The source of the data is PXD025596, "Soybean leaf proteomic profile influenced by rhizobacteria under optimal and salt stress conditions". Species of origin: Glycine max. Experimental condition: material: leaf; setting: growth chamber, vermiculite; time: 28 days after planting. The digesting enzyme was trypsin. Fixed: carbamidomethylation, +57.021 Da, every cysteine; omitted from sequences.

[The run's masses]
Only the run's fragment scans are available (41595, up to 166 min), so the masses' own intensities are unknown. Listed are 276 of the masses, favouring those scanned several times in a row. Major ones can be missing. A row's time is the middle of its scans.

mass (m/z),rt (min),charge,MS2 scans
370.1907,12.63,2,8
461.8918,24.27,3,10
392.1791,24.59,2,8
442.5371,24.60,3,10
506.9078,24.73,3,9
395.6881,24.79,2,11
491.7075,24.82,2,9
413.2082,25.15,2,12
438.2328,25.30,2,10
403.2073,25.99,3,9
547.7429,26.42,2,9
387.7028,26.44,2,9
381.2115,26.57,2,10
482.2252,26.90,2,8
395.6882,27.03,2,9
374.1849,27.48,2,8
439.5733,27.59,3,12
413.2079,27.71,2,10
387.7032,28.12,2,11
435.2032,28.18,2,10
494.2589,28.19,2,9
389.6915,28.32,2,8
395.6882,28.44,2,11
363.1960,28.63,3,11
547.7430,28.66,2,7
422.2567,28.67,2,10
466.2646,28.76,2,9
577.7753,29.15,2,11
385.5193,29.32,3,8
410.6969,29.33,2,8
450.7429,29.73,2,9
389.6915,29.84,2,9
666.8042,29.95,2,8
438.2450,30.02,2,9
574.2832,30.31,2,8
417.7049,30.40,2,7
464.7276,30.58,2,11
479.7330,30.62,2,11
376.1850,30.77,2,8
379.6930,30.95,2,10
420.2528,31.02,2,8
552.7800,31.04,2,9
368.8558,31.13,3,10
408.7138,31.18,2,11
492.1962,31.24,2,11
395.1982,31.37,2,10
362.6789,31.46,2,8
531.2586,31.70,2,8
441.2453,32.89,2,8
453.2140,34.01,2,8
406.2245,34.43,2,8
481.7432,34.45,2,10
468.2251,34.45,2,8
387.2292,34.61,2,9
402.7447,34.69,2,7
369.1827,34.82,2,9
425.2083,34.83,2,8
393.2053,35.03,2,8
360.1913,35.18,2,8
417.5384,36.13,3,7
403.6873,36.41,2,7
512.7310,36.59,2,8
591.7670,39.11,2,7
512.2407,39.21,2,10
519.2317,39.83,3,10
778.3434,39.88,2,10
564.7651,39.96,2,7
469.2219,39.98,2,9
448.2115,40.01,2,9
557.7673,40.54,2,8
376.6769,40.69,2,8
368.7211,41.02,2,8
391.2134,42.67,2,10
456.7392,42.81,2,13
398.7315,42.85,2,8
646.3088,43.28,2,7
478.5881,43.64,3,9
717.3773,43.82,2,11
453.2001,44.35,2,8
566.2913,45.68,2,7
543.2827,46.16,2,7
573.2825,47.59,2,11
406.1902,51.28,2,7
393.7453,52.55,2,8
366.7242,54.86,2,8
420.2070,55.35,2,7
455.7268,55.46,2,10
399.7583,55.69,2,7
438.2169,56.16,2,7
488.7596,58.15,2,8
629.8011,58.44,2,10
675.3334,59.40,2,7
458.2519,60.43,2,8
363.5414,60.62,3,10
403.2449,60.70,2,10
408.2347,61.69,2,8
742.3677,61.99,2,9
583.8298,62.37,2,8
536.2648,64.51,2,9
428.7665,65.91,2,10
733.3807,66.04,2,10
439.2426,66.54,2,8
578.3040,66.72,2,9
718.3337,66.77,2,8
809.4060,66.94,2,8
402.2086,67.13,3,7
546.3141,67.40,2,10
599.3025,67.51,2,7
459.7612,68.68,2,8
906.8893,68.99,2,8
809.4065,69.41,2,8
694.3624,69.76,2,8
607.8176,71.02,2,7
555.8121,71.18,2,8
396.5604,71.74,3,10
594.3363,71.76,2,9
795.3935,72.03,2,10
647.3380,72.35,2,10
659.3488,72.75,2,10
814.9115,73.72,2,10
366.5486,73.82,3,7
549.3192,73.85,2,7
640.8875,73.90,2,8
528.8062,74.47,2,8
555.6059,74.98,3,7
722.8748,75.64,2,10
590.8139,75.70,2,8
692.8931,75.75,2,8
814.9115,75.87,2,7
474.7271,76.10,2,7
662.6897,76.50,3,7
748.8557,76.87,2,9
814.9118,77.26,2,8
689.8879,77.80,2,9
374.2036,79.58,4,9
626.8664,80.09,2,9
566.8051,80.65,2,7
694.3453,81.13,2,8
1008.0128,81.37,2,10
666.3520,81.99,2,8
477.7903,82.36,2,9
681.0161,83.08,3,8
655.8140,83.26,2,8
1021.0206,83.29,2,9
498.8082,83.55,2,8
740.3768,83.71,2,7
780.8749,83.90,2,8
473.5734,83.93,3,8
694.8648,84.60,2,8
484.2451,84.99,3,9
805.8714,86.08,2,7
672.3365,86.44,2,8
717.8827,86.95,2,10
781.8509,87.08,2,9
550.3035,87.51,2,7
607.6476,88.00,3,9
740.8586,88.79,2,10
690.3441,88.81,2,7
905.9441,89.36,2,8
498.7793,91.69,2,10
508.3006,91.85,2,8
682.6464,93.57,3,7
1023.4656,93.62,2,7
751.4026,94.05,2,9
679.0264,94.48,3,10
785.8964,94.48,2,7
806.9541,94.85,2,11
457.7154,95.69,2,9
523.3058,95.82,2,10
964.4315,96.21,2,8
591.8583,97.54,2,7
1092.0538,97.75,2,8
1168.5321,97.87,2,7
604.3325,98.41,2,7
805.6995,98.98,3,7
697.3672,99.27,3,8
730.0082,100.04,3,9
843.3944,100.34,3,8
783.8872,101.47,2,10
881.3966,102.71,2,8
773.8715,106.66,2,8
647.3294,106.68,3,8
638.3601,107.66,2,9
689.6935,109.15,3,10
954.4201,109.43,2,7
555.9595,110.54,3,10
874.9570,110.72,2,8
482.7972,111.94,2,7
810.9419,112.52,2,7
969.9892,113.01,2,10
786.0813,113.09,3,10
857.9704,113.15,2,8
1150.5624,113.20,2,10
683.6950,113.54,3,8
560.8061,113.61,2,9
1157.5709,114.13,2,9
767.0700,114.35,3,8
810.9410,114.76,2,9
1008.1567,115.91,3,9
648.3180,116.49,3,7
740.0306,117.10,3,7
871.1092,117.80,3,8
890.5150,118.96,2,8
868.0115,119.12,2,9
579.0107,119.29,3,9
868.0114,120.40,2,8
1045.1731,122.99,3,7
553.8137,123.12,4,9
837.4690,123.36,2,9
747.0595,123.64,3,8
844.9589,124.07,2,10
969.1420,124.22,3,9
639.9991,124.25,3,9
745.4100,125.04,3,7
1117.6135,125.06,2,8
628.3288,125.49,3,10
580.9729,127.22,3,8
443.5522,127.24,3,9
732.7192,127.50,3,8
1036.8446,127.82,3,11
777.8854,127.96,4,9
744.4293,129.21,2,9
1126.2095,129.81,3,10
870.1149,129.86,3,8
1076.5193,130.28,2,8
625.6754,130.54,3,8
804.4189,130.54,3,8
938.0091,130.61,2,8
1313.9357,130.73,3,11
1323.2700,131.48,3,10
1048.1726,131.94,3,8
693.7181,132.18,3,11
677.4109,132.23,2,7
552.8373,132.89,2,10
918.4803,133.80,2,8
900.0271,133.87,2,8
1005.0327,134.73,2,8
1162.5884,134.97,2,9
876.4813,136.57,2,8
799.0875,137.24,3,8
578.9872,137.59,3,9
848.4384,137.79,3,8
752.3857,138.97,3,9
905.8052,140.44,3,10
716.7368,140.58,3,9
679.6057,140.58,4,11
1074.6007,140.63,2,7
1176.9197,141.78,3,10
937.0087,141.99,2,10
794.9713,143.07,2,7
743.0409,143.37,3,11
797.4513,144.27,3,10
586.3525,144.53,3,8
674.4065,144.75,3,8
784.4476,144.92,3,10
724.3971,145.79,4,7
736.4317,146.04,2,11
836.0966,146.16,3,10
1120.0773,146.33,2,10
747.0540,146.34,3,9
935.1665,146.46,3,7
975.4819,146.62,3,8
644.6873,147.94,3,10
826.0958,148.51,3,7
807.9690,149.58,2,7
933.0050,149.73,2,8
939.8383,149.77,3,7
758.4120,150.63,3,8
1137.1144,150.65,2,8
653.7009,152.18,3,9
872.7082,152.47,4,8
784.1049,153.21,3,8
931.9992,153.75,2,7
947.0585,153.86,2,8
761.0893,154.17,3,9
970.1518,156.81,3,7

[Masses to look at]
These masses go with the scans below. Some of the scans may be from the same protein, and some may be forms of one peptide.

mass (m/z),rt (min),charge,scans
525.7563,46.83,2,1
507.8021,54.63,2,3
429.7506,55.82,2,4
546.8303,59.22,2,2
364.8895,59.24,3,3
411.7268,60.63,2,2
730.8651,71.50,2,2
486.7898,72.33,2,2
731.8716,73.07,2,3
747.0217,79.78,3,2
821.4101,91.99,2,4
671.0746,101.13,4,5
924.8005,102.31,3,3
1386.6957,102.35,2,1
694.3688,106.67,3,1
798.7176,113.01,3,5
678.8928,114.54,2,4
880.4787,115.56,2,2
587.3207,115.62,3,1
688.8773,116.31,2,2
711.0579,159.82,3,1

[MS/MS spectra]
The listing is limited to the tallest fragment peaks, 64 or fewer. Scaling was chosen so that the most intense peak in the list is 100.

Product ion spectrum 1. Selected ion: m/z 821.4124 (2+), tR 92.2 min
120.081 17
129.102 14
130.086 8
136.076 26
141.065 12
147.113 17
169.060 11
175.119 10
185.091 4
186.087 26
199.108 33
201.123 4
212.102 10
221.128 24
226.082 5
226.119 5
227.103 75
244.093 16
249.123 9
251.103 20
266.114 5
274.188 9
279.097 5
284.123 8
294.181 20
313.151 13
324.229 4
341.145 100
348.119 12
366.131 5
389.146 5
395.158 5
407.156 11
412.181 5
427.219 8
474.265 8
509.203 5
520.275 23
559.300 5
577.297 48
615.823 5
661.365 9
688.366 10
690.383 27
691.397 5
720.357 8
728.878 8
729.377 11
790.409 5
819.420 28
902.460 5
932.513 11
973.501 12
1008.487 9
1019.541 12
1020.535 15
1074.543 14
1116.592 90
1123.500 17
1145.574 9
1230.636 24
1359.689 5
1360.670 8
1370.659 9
Peptide: ANPENPSIELGPEFK, probability 0.99
Protein: a variant or close relative of UTP--glucose-1-phosphate uridylyltransferase (LOC100790112, I1MBR7)
Explained peaks:
- y1, 147.113
- y2, 294.181
- y4, 520.275
- y5, 577.297
- y6, 690.383
- y7, 819.420
- y8, 932.513
- y9, 1019.541
- y10, 1116.592
- y11, 1230.636
- y11++, 615.823
- y12, 1359.689
- y13++, 728.878
- b2, 186.087
- b4, 412.181
- y1-H2O, 129.102
- y1-NH3, 130.086
- y13-NH3++, 720.357
- b2-NH3, 169.060
- b3-NH3, 266.114
- b4-NH3, 395.158
- b5-NH3, 509.203
- int. PS, 185.091
- int. PE-CO, 199.108
- int. SI, 201.123
- int. NP, 212.102
- int. EN-H2O, 226.082
- int. PE, 227.103
- int. EN, 244.093
- int. GPE, 284.123
- int. NPE, 341.145
- int. PSIE, 427.219
- Imm-F, 120.081
- y13++ 13C, 729.377

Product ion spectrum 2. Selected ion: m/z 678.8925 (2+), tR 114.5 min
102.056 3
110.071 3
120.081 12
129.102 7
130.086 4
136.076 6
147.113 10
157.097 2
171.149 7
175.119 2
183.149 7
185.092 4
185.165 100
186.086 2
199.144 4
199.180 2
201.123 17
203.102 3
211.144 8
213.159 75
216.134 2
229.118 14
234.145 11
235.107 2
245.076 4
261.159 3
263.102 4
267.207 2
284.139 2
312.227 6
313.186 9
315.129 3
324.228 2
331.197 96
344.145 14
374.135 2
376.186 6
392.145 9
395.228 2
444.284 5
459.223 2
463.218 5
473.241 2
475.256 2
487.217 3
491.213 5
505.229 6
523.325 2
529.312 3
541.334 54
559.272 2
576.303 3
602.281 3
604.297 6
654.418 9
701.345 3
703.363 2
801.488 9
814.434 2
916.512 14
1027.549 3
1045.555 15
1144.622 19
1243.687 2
Peptide: LVVEDFLPLPSK, probability 0.99
Protein: UTP--glucose-1-phosphate uridylyltransferase (LOC100790112, I1MBR7)
Explained peaks:
- y1, 147.113
- y2, 234.145
- y3, 331.197
- y4, 444.284
- y5, 541.334
- y6, 654.418
- y7, 801.488
- y8, 916.512
- y9, 1045.555
- y10, 1144.622
- y11, 1243.687
- b2, 213.159
- b3, 312.227
- b6, 703.363
- y1-H2O, 129.102
- y1-NH3, 130.086
- y2-H2O, 216.134
- y3-H2O, 313.186
- y5-H2O, 523.325
- y9-H2O, 1027.549
- a2, 185.165
- int. PS-CO, 157.097
- int. VV-CO, 171.149
- int. LP-CO, 183.149
- int. PS, 185.092
- int. VV, 199.144
- int. VE-CO, 201.123
- int. LP, 211.144
- int. VE, 229.118
- int. DF-CO, 235.107
- int. ED, 245.076
- int. FL, 261.159
- int. DF, 263.102
- int. LPL, 324.228
- int. VED, 344.145
- int. EDF-H2O, 374.135
- int. DFL, 376.186
- int. EDF, 392.145
- int. PLPS, 395.228
- int. DFLP, 473.241
- int. VEDF, 491.213
- int. EDFL, 505.229
- Imm-E, 102.056
- Imm-F, 120.081

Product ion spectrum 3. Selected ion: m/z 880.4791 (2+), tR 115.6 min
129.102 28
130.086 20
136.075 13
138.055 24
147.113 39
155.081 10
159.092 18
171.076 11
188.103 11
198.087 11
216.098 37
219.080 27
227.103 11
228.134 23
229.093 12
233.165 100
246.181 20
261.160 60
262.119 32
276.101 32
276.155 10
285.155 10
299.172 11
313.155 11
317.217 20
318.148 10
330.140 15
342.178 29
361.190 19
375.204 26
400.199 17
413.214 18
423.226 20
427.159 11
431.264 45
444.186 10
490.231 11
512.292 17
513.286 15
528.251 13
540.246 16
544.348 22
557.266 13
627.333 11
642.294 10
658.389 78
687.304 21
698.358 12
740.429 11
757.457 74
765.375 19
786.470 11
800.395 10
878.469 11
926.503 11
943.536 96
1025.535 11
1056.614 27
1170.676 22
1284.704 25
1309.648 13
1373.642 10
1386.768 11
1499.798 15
Peptide: IFNTNNLWVNLNAVK, probability 0.99
Protein: UTP--glucose-1-phosphate uridylyltransferase (LOC100790112, I1MBR7)
Explained peaks:
- y1, 147.113
- y2, 246.181
- y3, 317.217
- y4, 431.264
- y5, 544.348
- y6, 658.389
- y7, 757.457
- y8, 943.536
- y9, 1056.614
- y11, 1284.704
- y13, 1499.798
- b2, 261.160
- b3, 375.204
- y1-H2O, 129.102
- y1-NH3, 130.086
- y7-NH3, 740.429
- y8-NH3, 926.503
- b6-NH3, 687.304
- b7-NH3, 800.395
- a2, 233.165
- int. NT-CO, 188.103
- int. NT-H2O, 198.087
- int. NT, 216.098
- int. NL, 228.134
- int. NN, 229.093
- int. FN, 262.119
- int. NAV, 285.155
- int. LNA, 299.172
- int. NTN, 330.140
- int. NNL, 342.178
- int. WVN, 400.199
- int. NLNA, 413.214
- int. NTNN, 444.186
- int. NLWV, 513.286
- Imm-W, 159.092
Another precursor seems to contribute: AM(ox)GIM(ox)NSFINDIFEK, charge 2, m/z 881.41; its peaks: b2 219.080, b3 276.101, y2 276.155, y3 423.226, y6 765.375, y7 878.469, y8 1025.535, y11 1373.642

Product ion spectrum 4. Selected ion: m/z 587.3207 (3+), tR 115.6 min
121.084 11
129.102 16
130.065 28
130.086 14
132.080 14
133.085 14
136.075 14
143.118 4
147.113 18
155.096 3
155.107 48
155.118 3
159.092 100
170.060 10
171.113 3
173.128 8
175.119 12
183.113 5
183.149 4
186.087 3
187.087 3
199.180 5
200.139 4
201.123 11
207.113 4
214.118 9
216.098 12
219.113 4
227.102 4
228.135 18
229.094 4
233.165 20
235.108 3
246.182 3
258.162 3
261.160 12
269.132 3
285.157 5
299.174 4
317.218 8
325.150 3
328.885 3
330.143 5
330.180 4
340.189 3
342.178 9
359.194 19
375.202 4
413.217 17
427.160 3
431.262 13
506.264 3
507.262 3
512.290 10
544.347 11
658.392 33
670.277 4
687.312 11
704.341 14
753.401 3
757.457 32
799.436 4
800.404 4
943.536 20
The same neutral mass as scan 3, in a different charge state and at about the same time. Recurring here: that scan's y1, y2, y3, y4, y5, y6, y7 and y8.
Peptide: IFNTNNLWVNLNAVK, probability 0.99
Protein: UTP--glucose-1-phosphate uridylyltransferase (LOC100790112, I1MBR7)
Explained peaks:
- y1, 147.113
- y2, 246.182
- y3, 317.218
- y4, 431.262
- y5, 544.347
- y6, 658.392
- y7, 757.457
- y8, 943.536
- b2, 261.160
- b3, 375.202
- b6, 704.341
- y1-H2O, 129.102
- y1-NH3, 130.086
- b6-NH3, 687.312
- a2, 233.165
- int. AV-CO, 143.118
- int. AV, 171.113
- int. NA, 186.087
- int. NL-CO, 200.139
- int. VN, 214.118
- int. NT, 216.098
- int. NL, 228.135
- int. NN, 229.094
- int. NAV, 285.157
- int. LNA, 299.174
- int. NTN, 330.143
- int. NNL, 342.178
- int. NLNA, 413.217
- Imm-W, 159.092

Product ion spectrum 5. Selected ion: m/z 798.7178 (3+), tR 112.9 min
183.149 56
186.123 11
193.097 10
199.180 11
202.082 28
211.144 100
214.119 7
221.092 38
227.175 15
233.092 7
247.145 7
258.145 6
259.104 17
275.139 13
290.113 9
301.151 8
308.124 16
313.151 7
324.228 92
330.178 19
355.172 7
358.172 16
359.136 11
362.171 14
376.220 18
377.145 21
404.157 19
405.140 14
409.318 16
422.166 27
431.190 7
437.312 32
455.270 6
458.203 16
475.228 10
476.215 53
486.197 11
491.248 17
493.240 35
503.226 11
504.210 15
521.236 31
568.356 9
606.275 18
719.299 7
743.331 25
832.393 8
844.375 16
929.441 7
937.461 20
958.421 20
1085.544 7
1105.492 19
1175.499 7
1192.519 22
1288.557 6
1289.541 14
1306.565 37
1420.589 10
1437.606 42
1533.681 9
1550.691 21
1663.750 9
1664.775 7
Peptide: YGSNVPLLLMNSFNTHDDTQK, probability 0.99
Protein: UTP--glucose-1-phosphate uridylyltransferase (LOC100790112, I1MBR7)
Explained peaks:
- y3, 376.220
- y4, 491.248
- y5, 606.275
- y6, 743.331
- y7, 844.375
- y8, 958.421
- y9, 1105.492
- y10, 1192.519
- y11, 1306.565
- y12, 1437.606
- y12++, 719.299
- y13, 1550.691
- y14++, 832.393
- y16++, 937.461
- b2, 221.092
- b3, 308.124
- b4, 422.166
- b5, 521.236
- y2-NH3, 258.145
- y10-NH3, 1175.499
- y11-H2O, 1288.557
- y11-NH3, 1289.541
- y12-NH3, 1420.589
- y13-NH3, 1533.681
- b3-H2O, 290.113
- b4-H2O, 404.157
- b4-NH3, 405.140
- b5-H2O, 503.226
- b5-NH3, 504.210
- a2, 193.097
- a5, 493.240
- int. PL-CO, 183.149
- int. NV-CO, 186.123
- int. LL-CO, 199.180
- int. SN, 202.082
- int. PL, 211.144
- int. NV, 214.119
- int. LL, 227.175
- int. GSN, 259.104
- int. SNV, 301.151
- int. PLL, 324.228
- int. GSNV, 358.172
- int. PLLL, 437.312
- int. PLLLM, 568.356

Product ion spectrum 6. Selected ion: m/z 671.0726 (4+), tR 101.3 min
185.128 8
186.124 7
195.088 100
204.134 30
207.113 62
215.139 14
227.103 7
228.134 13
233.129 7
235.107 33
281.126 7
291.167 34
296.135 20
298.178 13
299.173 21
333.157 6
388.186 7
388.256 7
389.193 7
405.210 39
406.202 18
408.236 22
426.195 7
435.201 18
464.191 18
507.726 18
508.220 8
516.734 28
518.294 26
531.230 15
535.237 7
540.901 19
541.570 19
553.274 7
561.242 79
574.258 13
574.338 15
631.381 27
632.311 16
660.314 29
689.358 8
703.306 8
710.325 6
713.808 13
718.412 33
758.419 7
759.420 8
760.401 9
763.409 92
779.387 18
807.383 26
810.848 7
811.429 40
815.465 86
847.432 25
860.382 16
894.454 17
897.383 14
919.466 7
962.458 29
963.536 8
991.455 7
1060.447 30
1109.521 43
Peptide: GHTDKDGWYPPGHGDVFPSLLNSGK, probability 0.99
Protein: UTP--glucose-1-phosphate uridylyltransferase (LOC100790112, I1MBR7)
Explained peaks:
- y2, 204.134
- y3, 291.167
- y4, 405.210
- y5, 518.294
- y6, 631.381
- y7, 718.412
- y8, 815.465
- y8++, 408.236
- y16++, 811.429
- b2, 195.088
- b3, 296.135
- b8, 897.383
- b9, 1060.447
- b15++, 810.848
- b15+++, 540.901
- b16++, 860.382
- y2-H2O, 186.124
- y4-NH3, 388.186
- int. PSL, 298.178
- int. PPGH, 389.193
- int. PGHGD, 464.191
- int. PPGHGD, 561.242

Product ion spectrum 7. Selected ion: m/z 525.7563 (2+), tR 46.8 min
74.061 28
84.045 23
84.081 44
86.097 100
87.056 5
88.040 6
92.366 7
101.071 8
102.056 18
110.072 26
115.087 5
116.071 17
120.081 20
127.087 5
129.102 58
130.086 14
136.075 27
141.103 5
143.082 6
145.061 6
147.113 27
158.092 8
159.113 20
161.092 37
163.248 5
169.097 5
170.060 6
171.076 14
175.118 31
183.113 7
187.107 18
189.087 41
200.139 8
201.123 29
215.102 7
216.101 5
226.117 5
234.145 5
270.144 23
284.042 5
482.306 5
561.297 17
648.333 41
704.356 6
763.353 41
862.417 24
Peptide: TSVDSGLSER, probability 0.99
Protein: Phosphoglycerate mutase (LOC100813102, K7KMP8)
Explained peaks:
- y1, 175.118
- y5, 561.297
- y6, 648.333
- y7, 763.353
- y8, 862.417
- b2, 189.087
- y1-NH3, 158.092
- b2-H2O, 171.076
- b3-H2O, 270.144
- a1, 74.061
- a2, 161.092
- int. SG, 145.061
- int. SV-CO, 159.113
- int. SV-H2O, 169.097
- int. LS-H2O, 183.113
- int. SV, 187.107
- int. LS, 201.123
- int. VD, 215.102
- Imm-E-H2O, 84.045
- Imm-L/I, 86.097
- Imm-D, 88.040
- Imm-E, 102.056

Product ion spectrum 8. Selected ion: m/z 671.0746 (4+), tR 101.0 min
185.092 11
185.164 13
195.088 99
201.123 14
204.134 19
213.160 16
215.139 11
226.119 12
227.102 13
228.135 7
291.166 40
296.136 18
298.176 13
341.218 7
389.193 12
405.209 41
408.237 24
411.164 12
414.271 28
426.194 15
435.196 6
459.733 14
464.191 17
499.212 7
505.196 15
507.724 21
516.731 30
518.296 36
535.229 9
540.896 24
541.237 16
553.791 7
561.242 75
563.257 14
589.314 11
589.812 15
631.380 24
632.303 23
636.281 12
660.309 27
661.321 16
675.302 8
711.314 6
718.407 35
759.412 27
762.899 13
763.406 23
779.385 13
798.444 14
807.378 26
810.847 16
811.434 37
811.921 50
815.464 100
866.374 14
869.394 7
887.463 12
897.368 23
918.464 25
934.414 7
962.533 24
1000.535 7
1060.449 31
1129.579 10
The same precursor as scan 6 and at about the same time. The peaks in common include that scan's y3, y4, y5, y6, y7, y8, y8++ and y16++.
Peptide: GHTDKDGWYPPGHGDVFPSLLNSGK, probability 0.99
Protein: UTP--glucose-1-phosphate uridylyltransferase (LOC100790112, I1MBR7)
Explained peaks:
- y2, 204.134
- y3, 291.166
- y4, 405.209
- y5, 518.296
- y6, 631.380
- y7, 718.407
- y8, 815.464
- y8++, 408.237
- y9, 962.533
- y15++, 762.899
- y16++, 811.434
- b2, 195.088
- b3, 296.136
- b4, 411.164
- b7, 711.314
- b9, 1060.449
- b15++, 810.847
- b15+++, 540.896
- y8-NH3, 798.444
- b6-H2O, 636.281
- int. PS, 185.092
- int. SL, 201.123
- int. LN, 228.135
- int. PSL, 298.176
- int. LLN, 341.218
- int. PPGH, 389.193
- int. PGHGD, 464.191
- int. PPGHGD, 561.242
- int. PGHGDV, 563.257
- y15++ 13C, 763.406

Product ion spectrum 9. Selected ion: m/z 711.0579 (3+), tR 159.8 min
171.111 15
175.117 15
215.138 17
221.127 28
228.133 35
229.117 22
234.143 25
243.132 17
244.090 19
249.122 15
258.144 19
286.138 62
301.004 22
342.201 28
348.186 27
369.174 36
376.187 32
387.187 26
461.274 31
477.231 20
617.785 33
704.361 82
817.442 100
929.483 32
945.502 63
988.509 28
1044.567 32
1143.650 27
Peptide: DGLTFLDLIVVQIENLNSK, probability 0.99
Protein: a variant or close relative of UTP--glucose-1-phosphate uridylyltransferase (LOC100790112, I1MBR7)
Explained peaks:
- y2, 234.143
- y3, 348.186
- y4, 461.274
- y6, 704.361
- y7, 817.442
- y8, 945.502
- y9, 1044.567
- y10, 1143.650
- b3, 286.138
- b4, 387.187
- b4-H2O, 369.174
- a3, 258.144
- int. GL, 171.111
- int. LT, 215.138
- int. TF-CO, 221.127
- int. VQ, 228.133
- int. LD, 229.117
- int. IE, 243.132
- int. EN, 244.090
- int. TF, 249.122
- int. LDL, 342.201
- int. FLD, 376.187
- int. TFLD, 477.231

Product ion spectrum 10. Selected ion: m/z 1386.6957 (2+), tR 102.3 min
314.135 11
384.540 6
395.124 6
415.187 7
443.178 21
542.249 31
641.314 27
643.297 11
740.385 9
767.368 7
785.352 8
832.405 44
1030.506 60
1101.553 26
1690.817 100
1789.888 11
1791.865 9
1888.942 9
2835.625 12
Peptide: IQTPTDEVVVPYDTLAPTPEGSSEVK, probability 0.90
Protein: UTP--glucose-1-phosphate uridylyltransferase (LOC100790112, I1MBR7)
Explained peaks:
- y8, 832.405
- y10, 1030.506
- y11, 1101.553
- y16, 1690.817
- y17, 1789.888
- y18, 1888.942
- int. PTD, 314.135
- int. PTDE, 443.178
- int. PTDEV, 542.249
- int. PTDEVV, 641.314

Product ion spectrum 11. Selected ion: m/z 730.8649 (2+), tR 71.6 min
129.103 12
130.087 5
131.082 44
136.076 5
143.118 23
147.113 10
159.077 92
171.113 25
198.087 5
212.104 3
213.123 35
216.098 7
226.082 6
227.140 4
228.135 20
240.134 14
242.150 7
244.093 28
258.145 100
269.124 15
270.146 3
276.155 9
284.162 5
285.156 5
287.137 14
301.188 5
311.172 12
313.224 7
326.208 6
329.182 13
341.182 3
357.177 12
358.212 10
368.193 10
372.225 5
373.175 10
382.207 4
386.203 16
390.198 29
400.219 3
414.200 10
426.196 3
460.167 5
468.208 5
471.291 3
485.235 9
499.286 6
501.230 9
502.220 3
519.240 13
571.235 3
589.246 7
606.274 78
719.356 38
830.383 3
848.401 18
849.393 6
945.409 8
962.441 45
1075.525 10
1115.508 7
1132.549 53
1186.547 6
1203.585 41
Peptide: SAVAGLNEISENEK, probability 0.99
Protein: UTP--glucose-1-phosphate uridylyltransferase (LOC100790112, I1MBR7)
Explained peaks:
- y1, 147.113
- y2, 276.155
- y3, 390.198
- y4, 519.240
- y5, 606.274
- y6, 719.356
- y7, 848.401
- y8, 962.441
- y9, 1075.525
- y10, 1132.549
- y11, 1203.585
- b2, 159.077
- b3, 258.145
- b4, 329.182
- b5, 386.203
- b6, 499.286
- y1-H2O, 129.103
- y1-NH3, 130.087
- y3-NH3, 373.175
- y4-H2O, 501.230
- y4-NH3, 502.220
- y5-NH3, 589.246
- y7-H2O, 830.383
- y8-NH3, 945.409
- b3-H2O, 240.134
- b4-H2O, 311.172
- b5-H2O, 368.193
- a2, 131.082
- a4, 301.188
- a5, 358.212
- a6, 471.291
- int. AV-CO, 143.118
- int. AV, 171.113
- int. NE-CO, 216.098
- int. NE-H2O, 226.082
- int. LN, 228.135
- int. AVA, 242.150
- int. NE, 244.093
- int. GLN, 285.156
- int. LNE, 357.177
- int. GLNE, 414.200
- int. SENE, 460.167

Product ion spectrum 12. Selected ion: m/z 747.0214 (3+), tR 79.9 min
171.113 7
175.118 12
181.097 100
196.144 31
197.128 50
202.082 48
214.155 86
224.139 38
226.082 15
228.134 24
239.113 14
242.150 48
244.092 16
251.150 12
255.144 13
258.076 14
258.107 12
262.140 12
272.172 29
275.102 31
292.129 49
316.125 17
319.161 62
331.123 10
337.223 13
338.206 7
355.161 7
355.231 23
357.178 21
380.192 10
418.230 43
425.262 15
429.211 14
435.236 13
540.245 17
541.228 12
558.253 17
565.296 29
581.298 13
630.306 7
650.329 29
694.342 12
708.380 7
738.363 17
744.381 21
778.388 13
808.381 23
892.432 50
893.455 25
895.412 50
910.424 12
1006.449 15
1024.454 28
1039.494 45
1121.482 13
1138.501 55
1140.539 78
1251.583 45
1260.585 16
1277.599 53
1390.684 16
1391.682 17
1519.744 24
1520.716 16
Peptide: YQNSNIEIHTFNQSQYPR, probability 0.99
Protein: UTP--glucose-1-phosphate uridylyltransferase (LOC100790112, I1MBR7)
Explained peaks:
- y1, 175.118
- y2, 272.172
- y3, 435.236
- y5, 650.329
- y6, 778.388
- y7, 892.432
- y8, 1039.494
- y9, 1140.539
- y10, 1277.599
- y11, 1390.684
- y12, 1519.744
- b2, 292.129
- y2-NH3, 255.144
- y10-NH3, 1260.585
- y10-H2O++, 630.306
- b2-NH3, 275.102
- b17-NH3++, 1024.454
- int. NSN, 316.125
- int. NIE, 357.178
- int. EIH, 380.192
- int. NSNI, 429.211
- y11 13C, 1391.682
Another precursor seems to contribute: QLLNESNEFVGDK, charge 2, m/z 746.87; its peaks: b2 242.150, y2 262.140, y3 319.161, b3 355.231, y4 418.230, y5 565.296, y6 694.342, y7 808.381, y8 895.412, y10 1138.501, y11 1251.583

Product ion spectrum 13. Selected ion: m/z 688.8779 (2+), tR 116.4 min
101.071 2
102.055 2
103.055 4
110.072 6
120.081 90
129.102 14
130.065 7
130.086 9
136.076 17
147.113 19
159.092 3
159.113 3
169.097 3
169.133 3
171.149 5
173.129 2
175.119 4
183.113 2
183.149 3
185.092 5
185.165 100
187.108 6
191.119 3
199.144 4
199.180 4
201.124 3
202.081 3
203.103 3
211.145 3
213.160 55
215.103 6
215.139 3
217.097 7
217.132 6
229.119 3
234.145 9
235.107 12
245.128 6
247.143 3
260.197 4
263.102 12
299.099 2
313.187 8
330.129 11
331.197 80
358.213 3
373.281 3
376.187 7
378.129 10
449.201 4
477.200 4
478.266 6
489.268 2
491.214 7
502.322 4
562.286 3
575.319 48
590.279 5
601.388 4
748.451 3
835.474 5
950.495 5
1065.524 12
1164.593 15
Peptide: LVVDDFLPFPSK, probability 0.99
Protein: a variant or close relative of UTP--glucose-1-phosphate uridylyltransferase (LOC100790112, I1MBR7)
Explained peaks:
- y1, 147.113
- y2, 234.145
- y3, 331.197
- y4, 478.266
- y5, 575.319
- y7, 835.474
- y8, 950.495
- y9, 1065.524
- y10, 1164.593
- b2, 213.160
- y1-H2O, 129.102
- y1-NH3, 130.086
- y3-H2O, 313.187
- a2, 185.165
- int. VV-CO, 171.149
- int. LP-CO, 183.149
- int. PS, 185.092
- int. VD-CO, 187.108
- int. VV, 199.144
- int. LP, 211.145
- int. VD, 215.103
- int. PF-CO, 217.132
- int. DF-CO, 235.107
- int. PF, 245.128
- int. DF, 263.102
- int. VDD, 330.129
- int. FLP, 358.213
- int. DFL, 376.187
- int. DDF, 378.129
- int. VDDF, 477.200
- int. DDFL, 491.214
- Imm-F, 120.081

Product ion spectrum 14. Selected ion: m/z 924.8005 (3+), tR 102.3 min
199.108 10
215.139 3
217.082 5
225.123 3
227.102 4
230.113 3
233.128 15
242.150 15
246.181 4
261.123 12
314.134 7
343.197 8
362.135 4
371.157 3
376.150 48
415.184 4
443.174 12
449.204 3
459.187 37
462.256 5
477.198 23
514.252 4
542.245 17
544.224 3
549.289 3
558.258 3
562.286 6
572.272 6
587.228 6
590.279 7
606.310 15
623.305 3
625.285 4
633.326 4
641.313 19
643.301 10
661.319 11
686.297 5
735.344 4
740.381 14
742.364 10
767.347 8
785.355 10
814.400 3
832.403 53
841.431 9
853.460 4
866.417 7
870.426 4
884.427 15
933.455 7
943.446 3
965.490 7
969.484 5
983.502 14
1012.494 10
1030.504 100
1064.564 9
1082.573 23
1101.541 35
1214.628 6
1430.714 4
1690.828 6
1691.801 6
Same neutral mass as scan 10, in a different charge state and at about the same time. The peaks in common include scan 10's y8, y10, y11 and y16.
Peptide: IQTPTDEVVVPYDTLAPTPEGSSEVK, probability 0.99
Protein: UTP--glucose-1-phosphate uridylyltransferase (LOC100790112, I1MBR7)
Explained peaks:
- y2, 246.181
- y4, 462.256
- y5, 549.289
- y6, 606.310
- y7, 735.344
- y8, 832.403
- y9, 933.455
- y10, 1030.504
- y11, 1101.541
- y12, 1214.628
- y14, 1430.714
- y16, 1690.828
- b2, 242.150
- b3, 343.197
- b8, 884.427
- b9, 983.502
- b10, 1082.573
- y8-H2O, 814.400
- y10-H2O, 1012.494
- b2-NH3, 225.123
- b7-H2O, 767.347
- b8-H2O, 866.417
- b9-H2O, 965.490
- b10-H2O, 1064.564
- int. TP, 199.108
- int. TL, 215.139
- int. TD, 217.082
- int. PE, 227.102
- int. QT, 230.113
- int. PY-CO, 233.128
- int. PY, 261.123
- int. PTD, 314.134
- int. PEGS, 371.157
- int. PYD, 376.150
- int. TPTD, 415.184
- int. PTDE, 443.174
- int. PYDT, 477.198
- int. PTDEV, 542.245
- int. PEGSSE, 587.228
- int. PYDTL, 590.279
- int. PTDEVV, 641.313
- int. PYDTLA, 661.319

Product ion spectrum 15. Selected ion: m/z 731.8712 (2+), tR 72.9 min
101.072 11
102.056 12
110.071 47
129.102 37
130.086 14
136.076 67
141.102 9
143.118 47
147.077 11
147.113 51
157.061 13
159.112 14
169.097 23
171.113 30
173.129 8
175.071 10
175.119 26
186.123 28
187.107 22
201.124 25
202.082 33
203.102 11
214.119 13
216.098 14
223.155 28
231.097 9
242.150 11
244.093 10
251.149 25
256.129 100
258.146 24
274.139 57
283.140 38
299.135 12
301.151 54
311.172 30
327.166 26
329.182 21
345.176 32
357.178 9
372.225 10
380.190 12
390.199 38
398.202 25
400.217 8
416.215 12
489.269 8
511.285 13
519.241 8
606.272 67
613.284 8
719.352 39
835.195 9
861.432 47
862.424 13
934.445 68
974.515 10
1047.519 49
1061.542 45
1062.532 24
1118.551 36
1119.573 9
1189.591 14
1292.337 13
Peptide: SSVAALSQISENEK, probability 0.99
Protein: a variant or close relative of UTP--glucose-1-phosphate uridylyltransferase (LOC100790112, I1MBR7)
Explained peaks:
- y1, 147.113
- y3, 390.199
- y4, 519.241
- y5, 606.272
- y6, 719.352
- y8, 934.445
- y9, 1047.519
- y10, 1118.551
- y11, 1189.591
- b2, 175.071
- b3, 274.139
- b4, 345.176
- b5, 416.215
- y1-H2O, 129.102
- y1-NH3, 130.086
- y2-H2O, 258.146
- b2-H2O, 157.061
- b3-H2O, 256.129
- b4-H2O, 327.166
- b5-H2O, 398.202
- b6-H2O, 511.285
- a2, 147.077
- int. VA-CO, 143.118
- int. SV-CO, 159.112
- int. SV-H2O, 169.097
- int. VA, 171.113
- int. LS-CO, 173.129
- int. SV, 187.107
- int. LS, 201.124
- int. SQ, 216.098
- int. QI, 242.150
- int. EN, 244.093
- int. LSQ-H2O, 311.172
- int. LSQ, 329.182
- int. ALSQ, 400.217
- Imm-Q, 101.072
- Imm-E, 102.056

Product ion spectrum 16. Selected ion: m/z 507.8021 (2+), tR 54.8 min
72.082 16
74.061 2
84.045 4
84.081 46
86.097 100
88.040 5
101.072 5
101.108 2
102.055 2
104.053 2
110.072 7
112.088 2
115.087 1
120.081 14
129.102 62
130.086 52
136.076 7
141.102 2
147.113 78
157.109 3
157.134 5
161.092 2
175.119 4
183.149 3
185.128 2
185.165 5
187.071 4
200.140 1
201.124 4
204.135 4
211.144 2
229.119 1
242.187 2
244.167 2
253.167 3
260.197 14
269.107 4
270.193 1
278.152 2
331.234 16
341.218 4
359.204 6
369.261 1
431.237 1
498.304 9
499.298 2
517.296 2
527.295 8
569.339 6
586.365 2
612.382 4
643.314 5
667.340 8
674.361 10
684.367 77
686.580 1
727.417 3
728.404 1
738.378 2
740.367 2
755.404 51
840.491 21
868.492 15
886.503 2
Peptide: RLVEADALK, probability 0.99
Protein: UTP--glucose-1-phosphate uridylyltransferase (LOC100790112, I1MBR7)
Explained peaks:
- y1, 147.113
- y2, 260.197
- y3, 331.234
- y5, 517.296
- b2, 270.193
- b3, 369.261
- b4, 498.304
- b5, 569.339
- b6, 684.367
- b7, 755.404
- b8, 868.492
- y1-H2O, 129.102
- y1-NH3, 130.086
- y2-H2O, 242.187
- b2-NH3, 253.167
- b6-NH3, 667.340
- b7-NH3, 738.378
- a8, 840.491
- int. AL-CO, 157.134
- int. AL, 185.128
- int. AD, 187.071
- int. VE-CO, 201.124
- int. VE, 229.119
- Imm-V, 72.082
- Imm-E-H2O, 84.045
- Imm-K-NH3, 84.081
- Imm-L/I, 86.097
- Imm-D, 88.040
- Imm-K, 101.108
- Imm-E, 102.055
- Imm-R-NH3, 112.088

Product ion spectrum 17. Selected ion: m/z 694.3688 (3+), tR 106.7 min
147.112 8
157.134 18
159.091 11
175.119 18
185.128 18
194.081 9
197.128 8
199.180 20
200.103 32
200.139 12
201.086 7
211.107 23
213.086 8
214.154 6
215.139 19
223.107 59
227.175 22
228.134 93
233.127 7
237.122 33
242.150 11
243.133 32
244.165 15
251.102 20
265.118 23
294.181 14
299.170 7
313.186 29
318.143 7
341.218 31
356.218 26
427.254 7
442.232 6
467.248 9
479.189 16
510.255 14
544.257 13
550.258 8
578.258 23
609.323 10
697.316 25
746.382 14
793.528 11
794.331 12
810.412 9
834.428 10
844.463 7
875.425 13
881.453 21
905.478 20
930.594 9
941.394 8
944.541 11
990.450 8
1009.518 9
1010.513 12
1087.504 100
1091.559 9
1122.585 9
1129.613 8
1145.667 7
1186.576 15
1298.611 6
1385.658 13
Peptide: VQLLEIAQVPDEHVSEFK, probability 0.99
Protein: a variant or close relative of UTP--glucose-1-phosphate uridylyltransferase (LOC100790112, I1MBR7)
Explained peaks:
- y1, 147.112
- y2, 294.181
- y4, 510.255
- y5, 609.323
- y6, 746.382
- y7, 875.425
- y8, 990.450
- y9, 1087.504
- y9++, 544.257
- y10, 1186.576
- y12, 1385.658
- b2, 228.134
- b3, 341.218
- b2-NH3, 211.107
- a2, 200.139
- int. AQV, 299.170
- int. IAQ, 313.186
- int. LLE, 356.218
- int. LEIA, 427.254
- int. EIAQ, 442.232
- int. PDEH, 479.189
- int. PDEHV, 578.258

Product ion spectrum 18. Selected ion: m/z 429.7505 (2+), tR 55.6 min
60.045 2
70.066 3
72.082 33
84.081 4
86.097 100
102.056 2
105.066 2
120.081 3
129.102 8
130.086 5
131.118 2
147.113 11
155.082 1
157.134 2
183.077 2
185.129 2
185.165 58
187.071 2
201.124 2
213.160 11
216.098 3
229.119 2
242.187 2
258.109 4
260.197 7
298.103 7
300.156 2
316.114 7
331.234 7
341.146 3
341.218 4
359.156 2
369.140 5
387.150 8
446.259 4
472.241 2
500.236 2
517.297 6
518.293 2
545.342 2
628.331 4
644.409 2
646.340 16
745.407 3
Compared with scan 16, the neutral mass is about 156.10 Da lighter. Shared peaks include scan 16's y1, y2, y3 and y5. Moved by the same mass: scan 16's b3 to 213.160 (b2 here).
Peptide: LVEADALK, probability 0.99
Protein: UTP--glucose-1-phosphate uridylyltransferase (LOC100790112, I1MBR7)
Explained peaks:
- y1, 147.113
- y2, 260.197
- y3, 331.234
- y4, 446.259
- y5, 517.297
- y6, 646.340
- y7, 745.407
- b2, 213.160
- y1-H2O, 129.102
- y1-NH3, 130.086
- y2-H2O, 242.187
- y6-H2O, 628.331
- a2, 185.165
- int. AL-CO, 157.134
- int. AL, 185.129
- int. AD, 187.071
- int. VE-CO, 201.124
- int. VE, 229.119
- int. ADA, 258.109
- int. EAD-H2O, 298.103
- int. VEA, 300.156
- int. EAD, 316.114
- int. EADA, 387.150
- Imm-V, 72.082
- Imm-K-NH3, 84.081
- Imm-L/I, 86.097
- Imm-E, 102.056

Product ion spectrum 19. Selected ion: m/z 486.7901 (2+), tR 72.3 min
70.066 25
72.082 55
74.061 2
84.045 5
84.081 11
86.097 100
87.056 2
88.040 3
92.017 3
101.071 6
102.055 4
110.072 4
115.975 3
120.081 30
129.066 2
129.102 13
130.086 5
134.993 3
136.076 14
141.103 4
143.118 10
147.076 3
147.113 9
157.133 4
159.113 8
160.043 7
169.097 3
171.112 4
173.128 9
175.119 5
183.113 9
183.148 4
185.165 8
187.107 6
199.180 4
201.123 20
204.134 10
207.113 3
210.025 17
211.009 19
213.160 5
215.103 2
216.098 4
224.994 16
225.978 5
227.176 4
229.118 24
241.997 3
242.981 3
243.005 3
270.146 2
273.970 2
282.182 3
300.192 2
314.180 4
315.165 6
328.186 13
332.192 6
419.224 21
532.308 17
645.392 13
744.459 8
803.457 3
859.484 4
Peptide: LDVLLSQGK, probability 0.99
Protein: a variant or close relative of UTP--glucose-1-phosphate uridylyltransferase (LOC100790112, I1MBR7)
Explained peaks:
- y1, 147.113
- y2, 204.134
- y3, 332.192
- y4, 419.224
- y5, 532.308
- y6, 645.392
- y7, 744.459
- y8, 859.484
- b2, 229.118
- b3, 328.186
- y1-H2O, 129.102
- y1-NH3, 130.086
- y2-NH3, 187.107
- y3-H2O, 314.180
- y3-NH3, 315.165
- a2, 201.123
- a3, 300.192
- int. VL-CO, 185.165
- int. LL-CO, 199.180
- int. VL, 213.160
- int. DV, 215.103
- int. SQ, 216.098
- int. LL, 227.176
- Imm-V, 72.082
- Imm-Q-NH3, 84.045
- Imm-K-NH3, 84.081
- Imm-L/I, 86.097
- Imm-D, 88.040
- Imm-Q, 101.071

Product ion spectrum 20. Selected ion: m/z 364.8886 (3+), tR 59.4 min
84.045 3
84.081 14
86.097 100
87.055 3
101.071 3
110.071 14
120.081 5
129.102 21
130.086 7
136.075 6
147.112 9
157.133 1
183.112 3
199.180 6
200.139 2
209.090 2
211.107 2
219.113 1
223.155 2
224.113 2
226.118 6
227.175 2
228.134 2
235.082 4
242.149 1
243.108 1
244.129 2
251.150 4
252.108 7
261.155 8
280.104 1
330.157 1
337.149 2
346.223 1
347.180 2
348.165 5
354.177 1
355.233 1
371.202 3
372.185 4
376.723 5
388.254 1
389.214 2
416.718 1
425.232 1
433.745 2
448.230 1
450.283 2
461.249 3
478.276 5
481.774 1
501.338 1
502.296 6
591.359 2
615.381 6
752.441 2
Peptide: ILNHLIQNK, probability 0.99
Protein: UTP--glucose-1-phosphate uridylyltransferase (LOC100790112, I1MBR7)
Explained peaks:
- y1, 147.112
- y2, 261.155
- y3, 389.214
- y4, 502.296
- y5, 615.381
- y6, 752.441
- y6++, 376.723
- y7++, 433.745
- b2, 227.175
- b4, 478.276
- b5, 591.359
- y1-H2O, 129.102
- y1-NH3, 130.086
- y2-NH3, 244.129
- y3-H2O, 371.202
- y3-NH3, 372.185
- y7-NH3++, 425.232
- y8-NH3++, 481.774
- b4-NH3, 461.249
- a2, 199.180
- a4, 450.283
- int. LN-CO, 200.139
- int. HL-CO, 223.155
- int. NH-CO, 224.113
- int. LN, 228.134
- int. IQ, 242.149
- int. QN, 243.108
- int. HL, 251.150
- int. NH, 252.108
- int. LIQ, 355.233
- Imm-Q-NH3, 84.045
- Imm-K-NH3, 84.081
- Imm-L/I, 86.097
- Imm-N, 87.055
- Imm-Q, 101.071
- Imm-H, 110.071

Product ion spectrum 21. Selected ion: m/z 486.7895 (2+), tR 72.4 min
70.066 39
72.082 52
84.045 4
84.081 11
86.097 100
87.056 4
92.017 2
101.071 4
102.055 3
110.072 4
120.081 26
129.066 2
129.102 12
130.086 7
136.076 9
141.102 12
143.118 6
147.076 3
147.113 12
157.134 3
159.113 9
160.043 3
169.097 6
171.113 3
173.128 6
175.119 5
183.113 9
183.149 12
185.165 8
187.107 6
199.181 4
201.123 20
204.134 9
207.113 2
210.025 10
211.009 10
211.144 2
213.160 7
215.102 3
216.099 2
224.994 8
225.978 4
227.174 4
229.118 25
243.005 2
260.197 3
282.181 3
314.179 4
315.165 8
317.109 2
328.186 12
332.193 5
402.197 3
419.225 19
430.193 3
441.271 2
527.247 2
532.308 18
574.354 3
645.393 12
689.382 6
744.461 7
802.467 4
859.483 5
The same precursor as scan 19 and at about the same time. Recurring here: scan 19's y1, y2, y3, y4, y5, y6, y7 and y8.
Peptide: LDVLLSQGK, probability 0.99
Protein: a variant or close relative of UTP--glucose-1-phosphate uridylyltransferase (LOC100790112, I1MBR7)
Explained peaks:
- y1, 147.113
- y2, 204.134
- y3, 332.193
- y4, 419.225
- y5, 532.308
- y6, 645.393
- y7, 744.461
- y8, 859.483
- b2, 229.118
- b3, 328.186
- b4, 441.271
- y1-H2O, 129.102
- y1-NH3, 130.086
- y2-NH3, 187.107
- y3-NH3, 315.165
- y4-NH3, 402.197
- a2, 201.123
- int. VL-CO, 185.165
- int. LL-CO, 199.181
- int. VL, 213.160
- int. DV, 215.102
- int. SQ, 216.099
- int. LL, 227.174
- Imm-V, 72.082
- Imm-Q-NH3, 84.045
- Imm-K-NH3, 84.081
- Imm-L/I, 86.097
- Imm-Q, 101.071
Another precursor seems to contribute: APIDSNLLK, charge 2, m/z 485.78; its peaks: b2 169.097, y2 260.197, b3 282.181, y5 574.354, y6 689.382, y7 802.467

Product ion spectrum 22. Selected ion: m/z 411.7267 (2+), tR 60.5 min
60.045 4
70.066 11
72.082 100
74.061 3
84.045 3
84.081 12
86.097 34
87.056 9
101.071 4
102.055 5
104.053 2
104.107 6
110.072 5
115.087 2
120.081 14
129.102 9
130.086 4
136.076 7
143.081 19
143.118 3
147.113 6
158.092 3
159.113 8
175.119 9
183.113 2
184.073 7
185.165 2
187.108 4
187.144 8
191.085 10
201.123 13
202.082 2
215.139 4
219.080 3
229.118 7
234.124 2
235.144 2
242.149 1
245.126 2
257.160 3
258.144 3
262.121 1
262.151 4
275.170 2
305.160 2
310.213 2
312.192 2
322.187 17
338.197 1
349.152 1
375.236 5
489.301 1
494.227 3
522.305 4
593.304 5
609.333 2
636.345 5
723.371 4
Peptide: VSNFLSR, probability 0.99
Protein: a variant or close relative of UTP--glucose-1-phosphate uridylyltransferase (LOC100790112, I1MBR7)
Explained peaks:
- y1, 175.119
- y2, 262.151
- y3, 375.236
- y4, 522.305
- y5, 636.345
- y6, 723.371
- b2, 187.108
- y1-NH3, 158.092
- y2-NH3, 245.126
- a2, 159.113
- int. LS-H2O, 183.113
- int. SN-H2O, 184.073
- int. LS, 201.123
- int. SN, 202.082
- int. SNF, 349.152
- Imm-S, 60.045
- Imm-V, 72.082
- Imm-L/I, 86.097
- Imm-N, 87.056
- Imm-F, 120.081

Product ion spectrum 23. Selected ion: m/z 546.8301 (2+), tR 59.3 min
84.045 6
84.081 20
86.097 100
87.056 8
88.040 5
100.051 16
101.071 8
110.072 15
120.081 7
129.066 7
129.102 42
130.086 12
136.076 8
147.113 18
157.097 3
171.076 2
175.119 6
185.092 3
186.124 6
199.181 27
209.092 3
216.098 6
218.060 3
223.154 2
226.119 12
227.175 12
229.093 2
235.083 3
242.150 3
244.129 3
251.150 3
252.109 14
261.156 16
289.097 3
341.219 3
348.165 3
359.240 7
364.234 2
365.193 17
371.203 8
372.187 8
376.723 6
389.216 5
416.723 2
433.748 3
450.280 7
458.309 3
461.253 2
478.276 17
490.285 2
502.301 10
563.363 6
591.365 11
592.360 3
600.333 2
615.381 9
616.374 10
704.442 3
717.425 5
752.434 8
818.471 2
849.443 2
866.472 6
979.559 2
The same neutral mass as scan 20, in a different charge state and at about the same time. The peaks in common include scan 20's y1, y2, y3, y4, y5, y6, y6++ and y7++.
Peptide: ILNHLIQNK, probability 0.99
Protein: UTP--glucose-1-phosphate uridylyltransferase (LOC100790112, I1MBR7)
Explained peaks:
- y1, 147.113
- y2, 261.156
- y3, 389.216
- y4, 502.301
- y5, 615.381
- y6, 752.434
- y6++, 376.723
- y7, 866.472
- y7++, 433.748
- y8, 979.559
- y8++, 490.285
- b2, 227.175
- b3, 341.219
- b4, 478.276
- b5, 591.365
- b6, 704.442
- y1-H2O, 129.102
- y1-NH3, 130.086
- y2-NH3, 244.129
- y3-H2O, 371.203
- y3-NH3, 372.187
- y7-NH3, 849.443
- b4-NH3, 461.253
- a2, 199.181
- a4, 450.280
- a5, 563.363
- int. HL-CO, 223.154
- int. IQ, 242.150
- int. HL, 251.150
- int. NH, 252.109
- int. HLI, 364.234
- int. LNH, 365.193
- Imm-Q-NH3, 84.045
- Imm-K-NH3, 84.081
- Imm-L/I, 86.097
- Imm-N, 87.056
- Imm-Q, 101.071
- Imm-H, 110.072

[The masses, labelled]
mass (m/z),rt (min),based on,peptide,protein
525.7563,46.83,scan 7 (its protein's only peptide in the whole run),TSVDSGLSER,Phosphoglycerate mutase (K7KMP8) (rests on one peptide)
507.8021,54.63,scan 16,RLVEADALK,UTP--glucose-1-phosphate uridylyltransferase (I1MBR7)
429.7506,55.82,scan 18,LVEADALK,UTP--glucose-1-phosphate uridylyltransferase (I1MBR7)
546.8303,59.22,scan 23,ILNHLIQNK,UTP--glucose-1-phosphate uridylyltransferase (I1MBR7)
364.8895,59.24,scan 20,ILNHLIQNK,UTP--glucose-1-phosphate uridylyltransferase (I1MBR7)
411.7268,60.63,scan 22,VSNFLSR,a variant or close relative of UTP--glucose-1-phosphate uridylyltransferase (I1MBR7)
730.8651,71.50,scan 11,SAVAGLNEISENEK,UTP--glucose-1-phosphate uridylyltransferase (I1MBR7)
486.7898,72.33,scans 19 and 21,LDVLLSQGK,a variant or close relative of UTP--glucose-1-phosphate uridylyltransferase (I1MBR7)
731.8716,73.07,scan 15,SSVAALSQISENEK,a variant or close relative of UTP--glucose-1-phosphate uridylyltransferase (I1MBR7)
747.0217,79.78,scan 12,YQNSNIEIHTFNQSQYPR,UTP--glucose-1-phosphate uridylyltransferase (I1MBR7)
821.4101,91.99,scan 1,ANPENPSIELGPEFK,a variant or close relative of UTP--glucose-1-phosphate uridylyltransferase (I1MBR7)
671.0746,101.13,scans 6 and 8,GHTDKDGWYPPGHGDVFPSLLNSGK,UTP--glucose-1-phosphate uridylyltransferase (I1MBR7)
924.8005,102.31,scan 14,IQTPTDEVVVPYDTLAPTPEGSSEVK,UTP--glucose-1-phosphate uridylyltransferase (I1MBR7)
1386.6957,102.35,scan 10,IQTPTDEVVVPYDTLAPTPEGSSEVK,UTP--glucose-1-phosphate uridylyltransferase (I1MBR7)
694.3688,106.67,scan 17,VQLLEIAQVPDEHVSEFK,a variant or close relative of UTP--glucose-1-phosphate uridylyltransferase (I1MBR7)
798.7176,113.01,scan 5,YGSNVPLLLMNSFNTHDDTQK,UTP--glucose-1-phosphate uridylyltransferase (I1MBR7)
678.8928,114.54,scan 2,LVVEDFLPLPSK,UTP--glucose-1-phosphate uridylyltransferase (I1MBR7)
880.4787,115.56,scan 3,IFNTNNLWVNLNAVK,UTP--glucose-1-phosphate uridylyltransferase (I1MBR7)
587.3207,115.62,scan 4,IFNTNNLWVNLNAVK,UTP--glucose-1-phosphate uridylyltransferase (I1MBR7)
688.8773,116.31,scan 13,LVVDDFLPFPSK,a variant or close relative of UTP--glucose-1-phosphate uridylyltransferase (I1MBR7)
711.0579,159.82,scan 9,DGLTFLDLIVVQIENLNSK,a variant or close relative of UTP--glucose-1-phosphate uridylyltransferase (I1MBR7)

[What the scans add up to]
- Scans 1, 2, 3, 4, 5, 6, 8, 9, 10, 11, 12, 13, 14, 15, 16, 17, 18, 19, 20, 21, 22 and 23: 17 peptides of UTP--glucose-1-phosphate uridylyltransferase (LOC100790112, I1MBR7) or of its close relatives.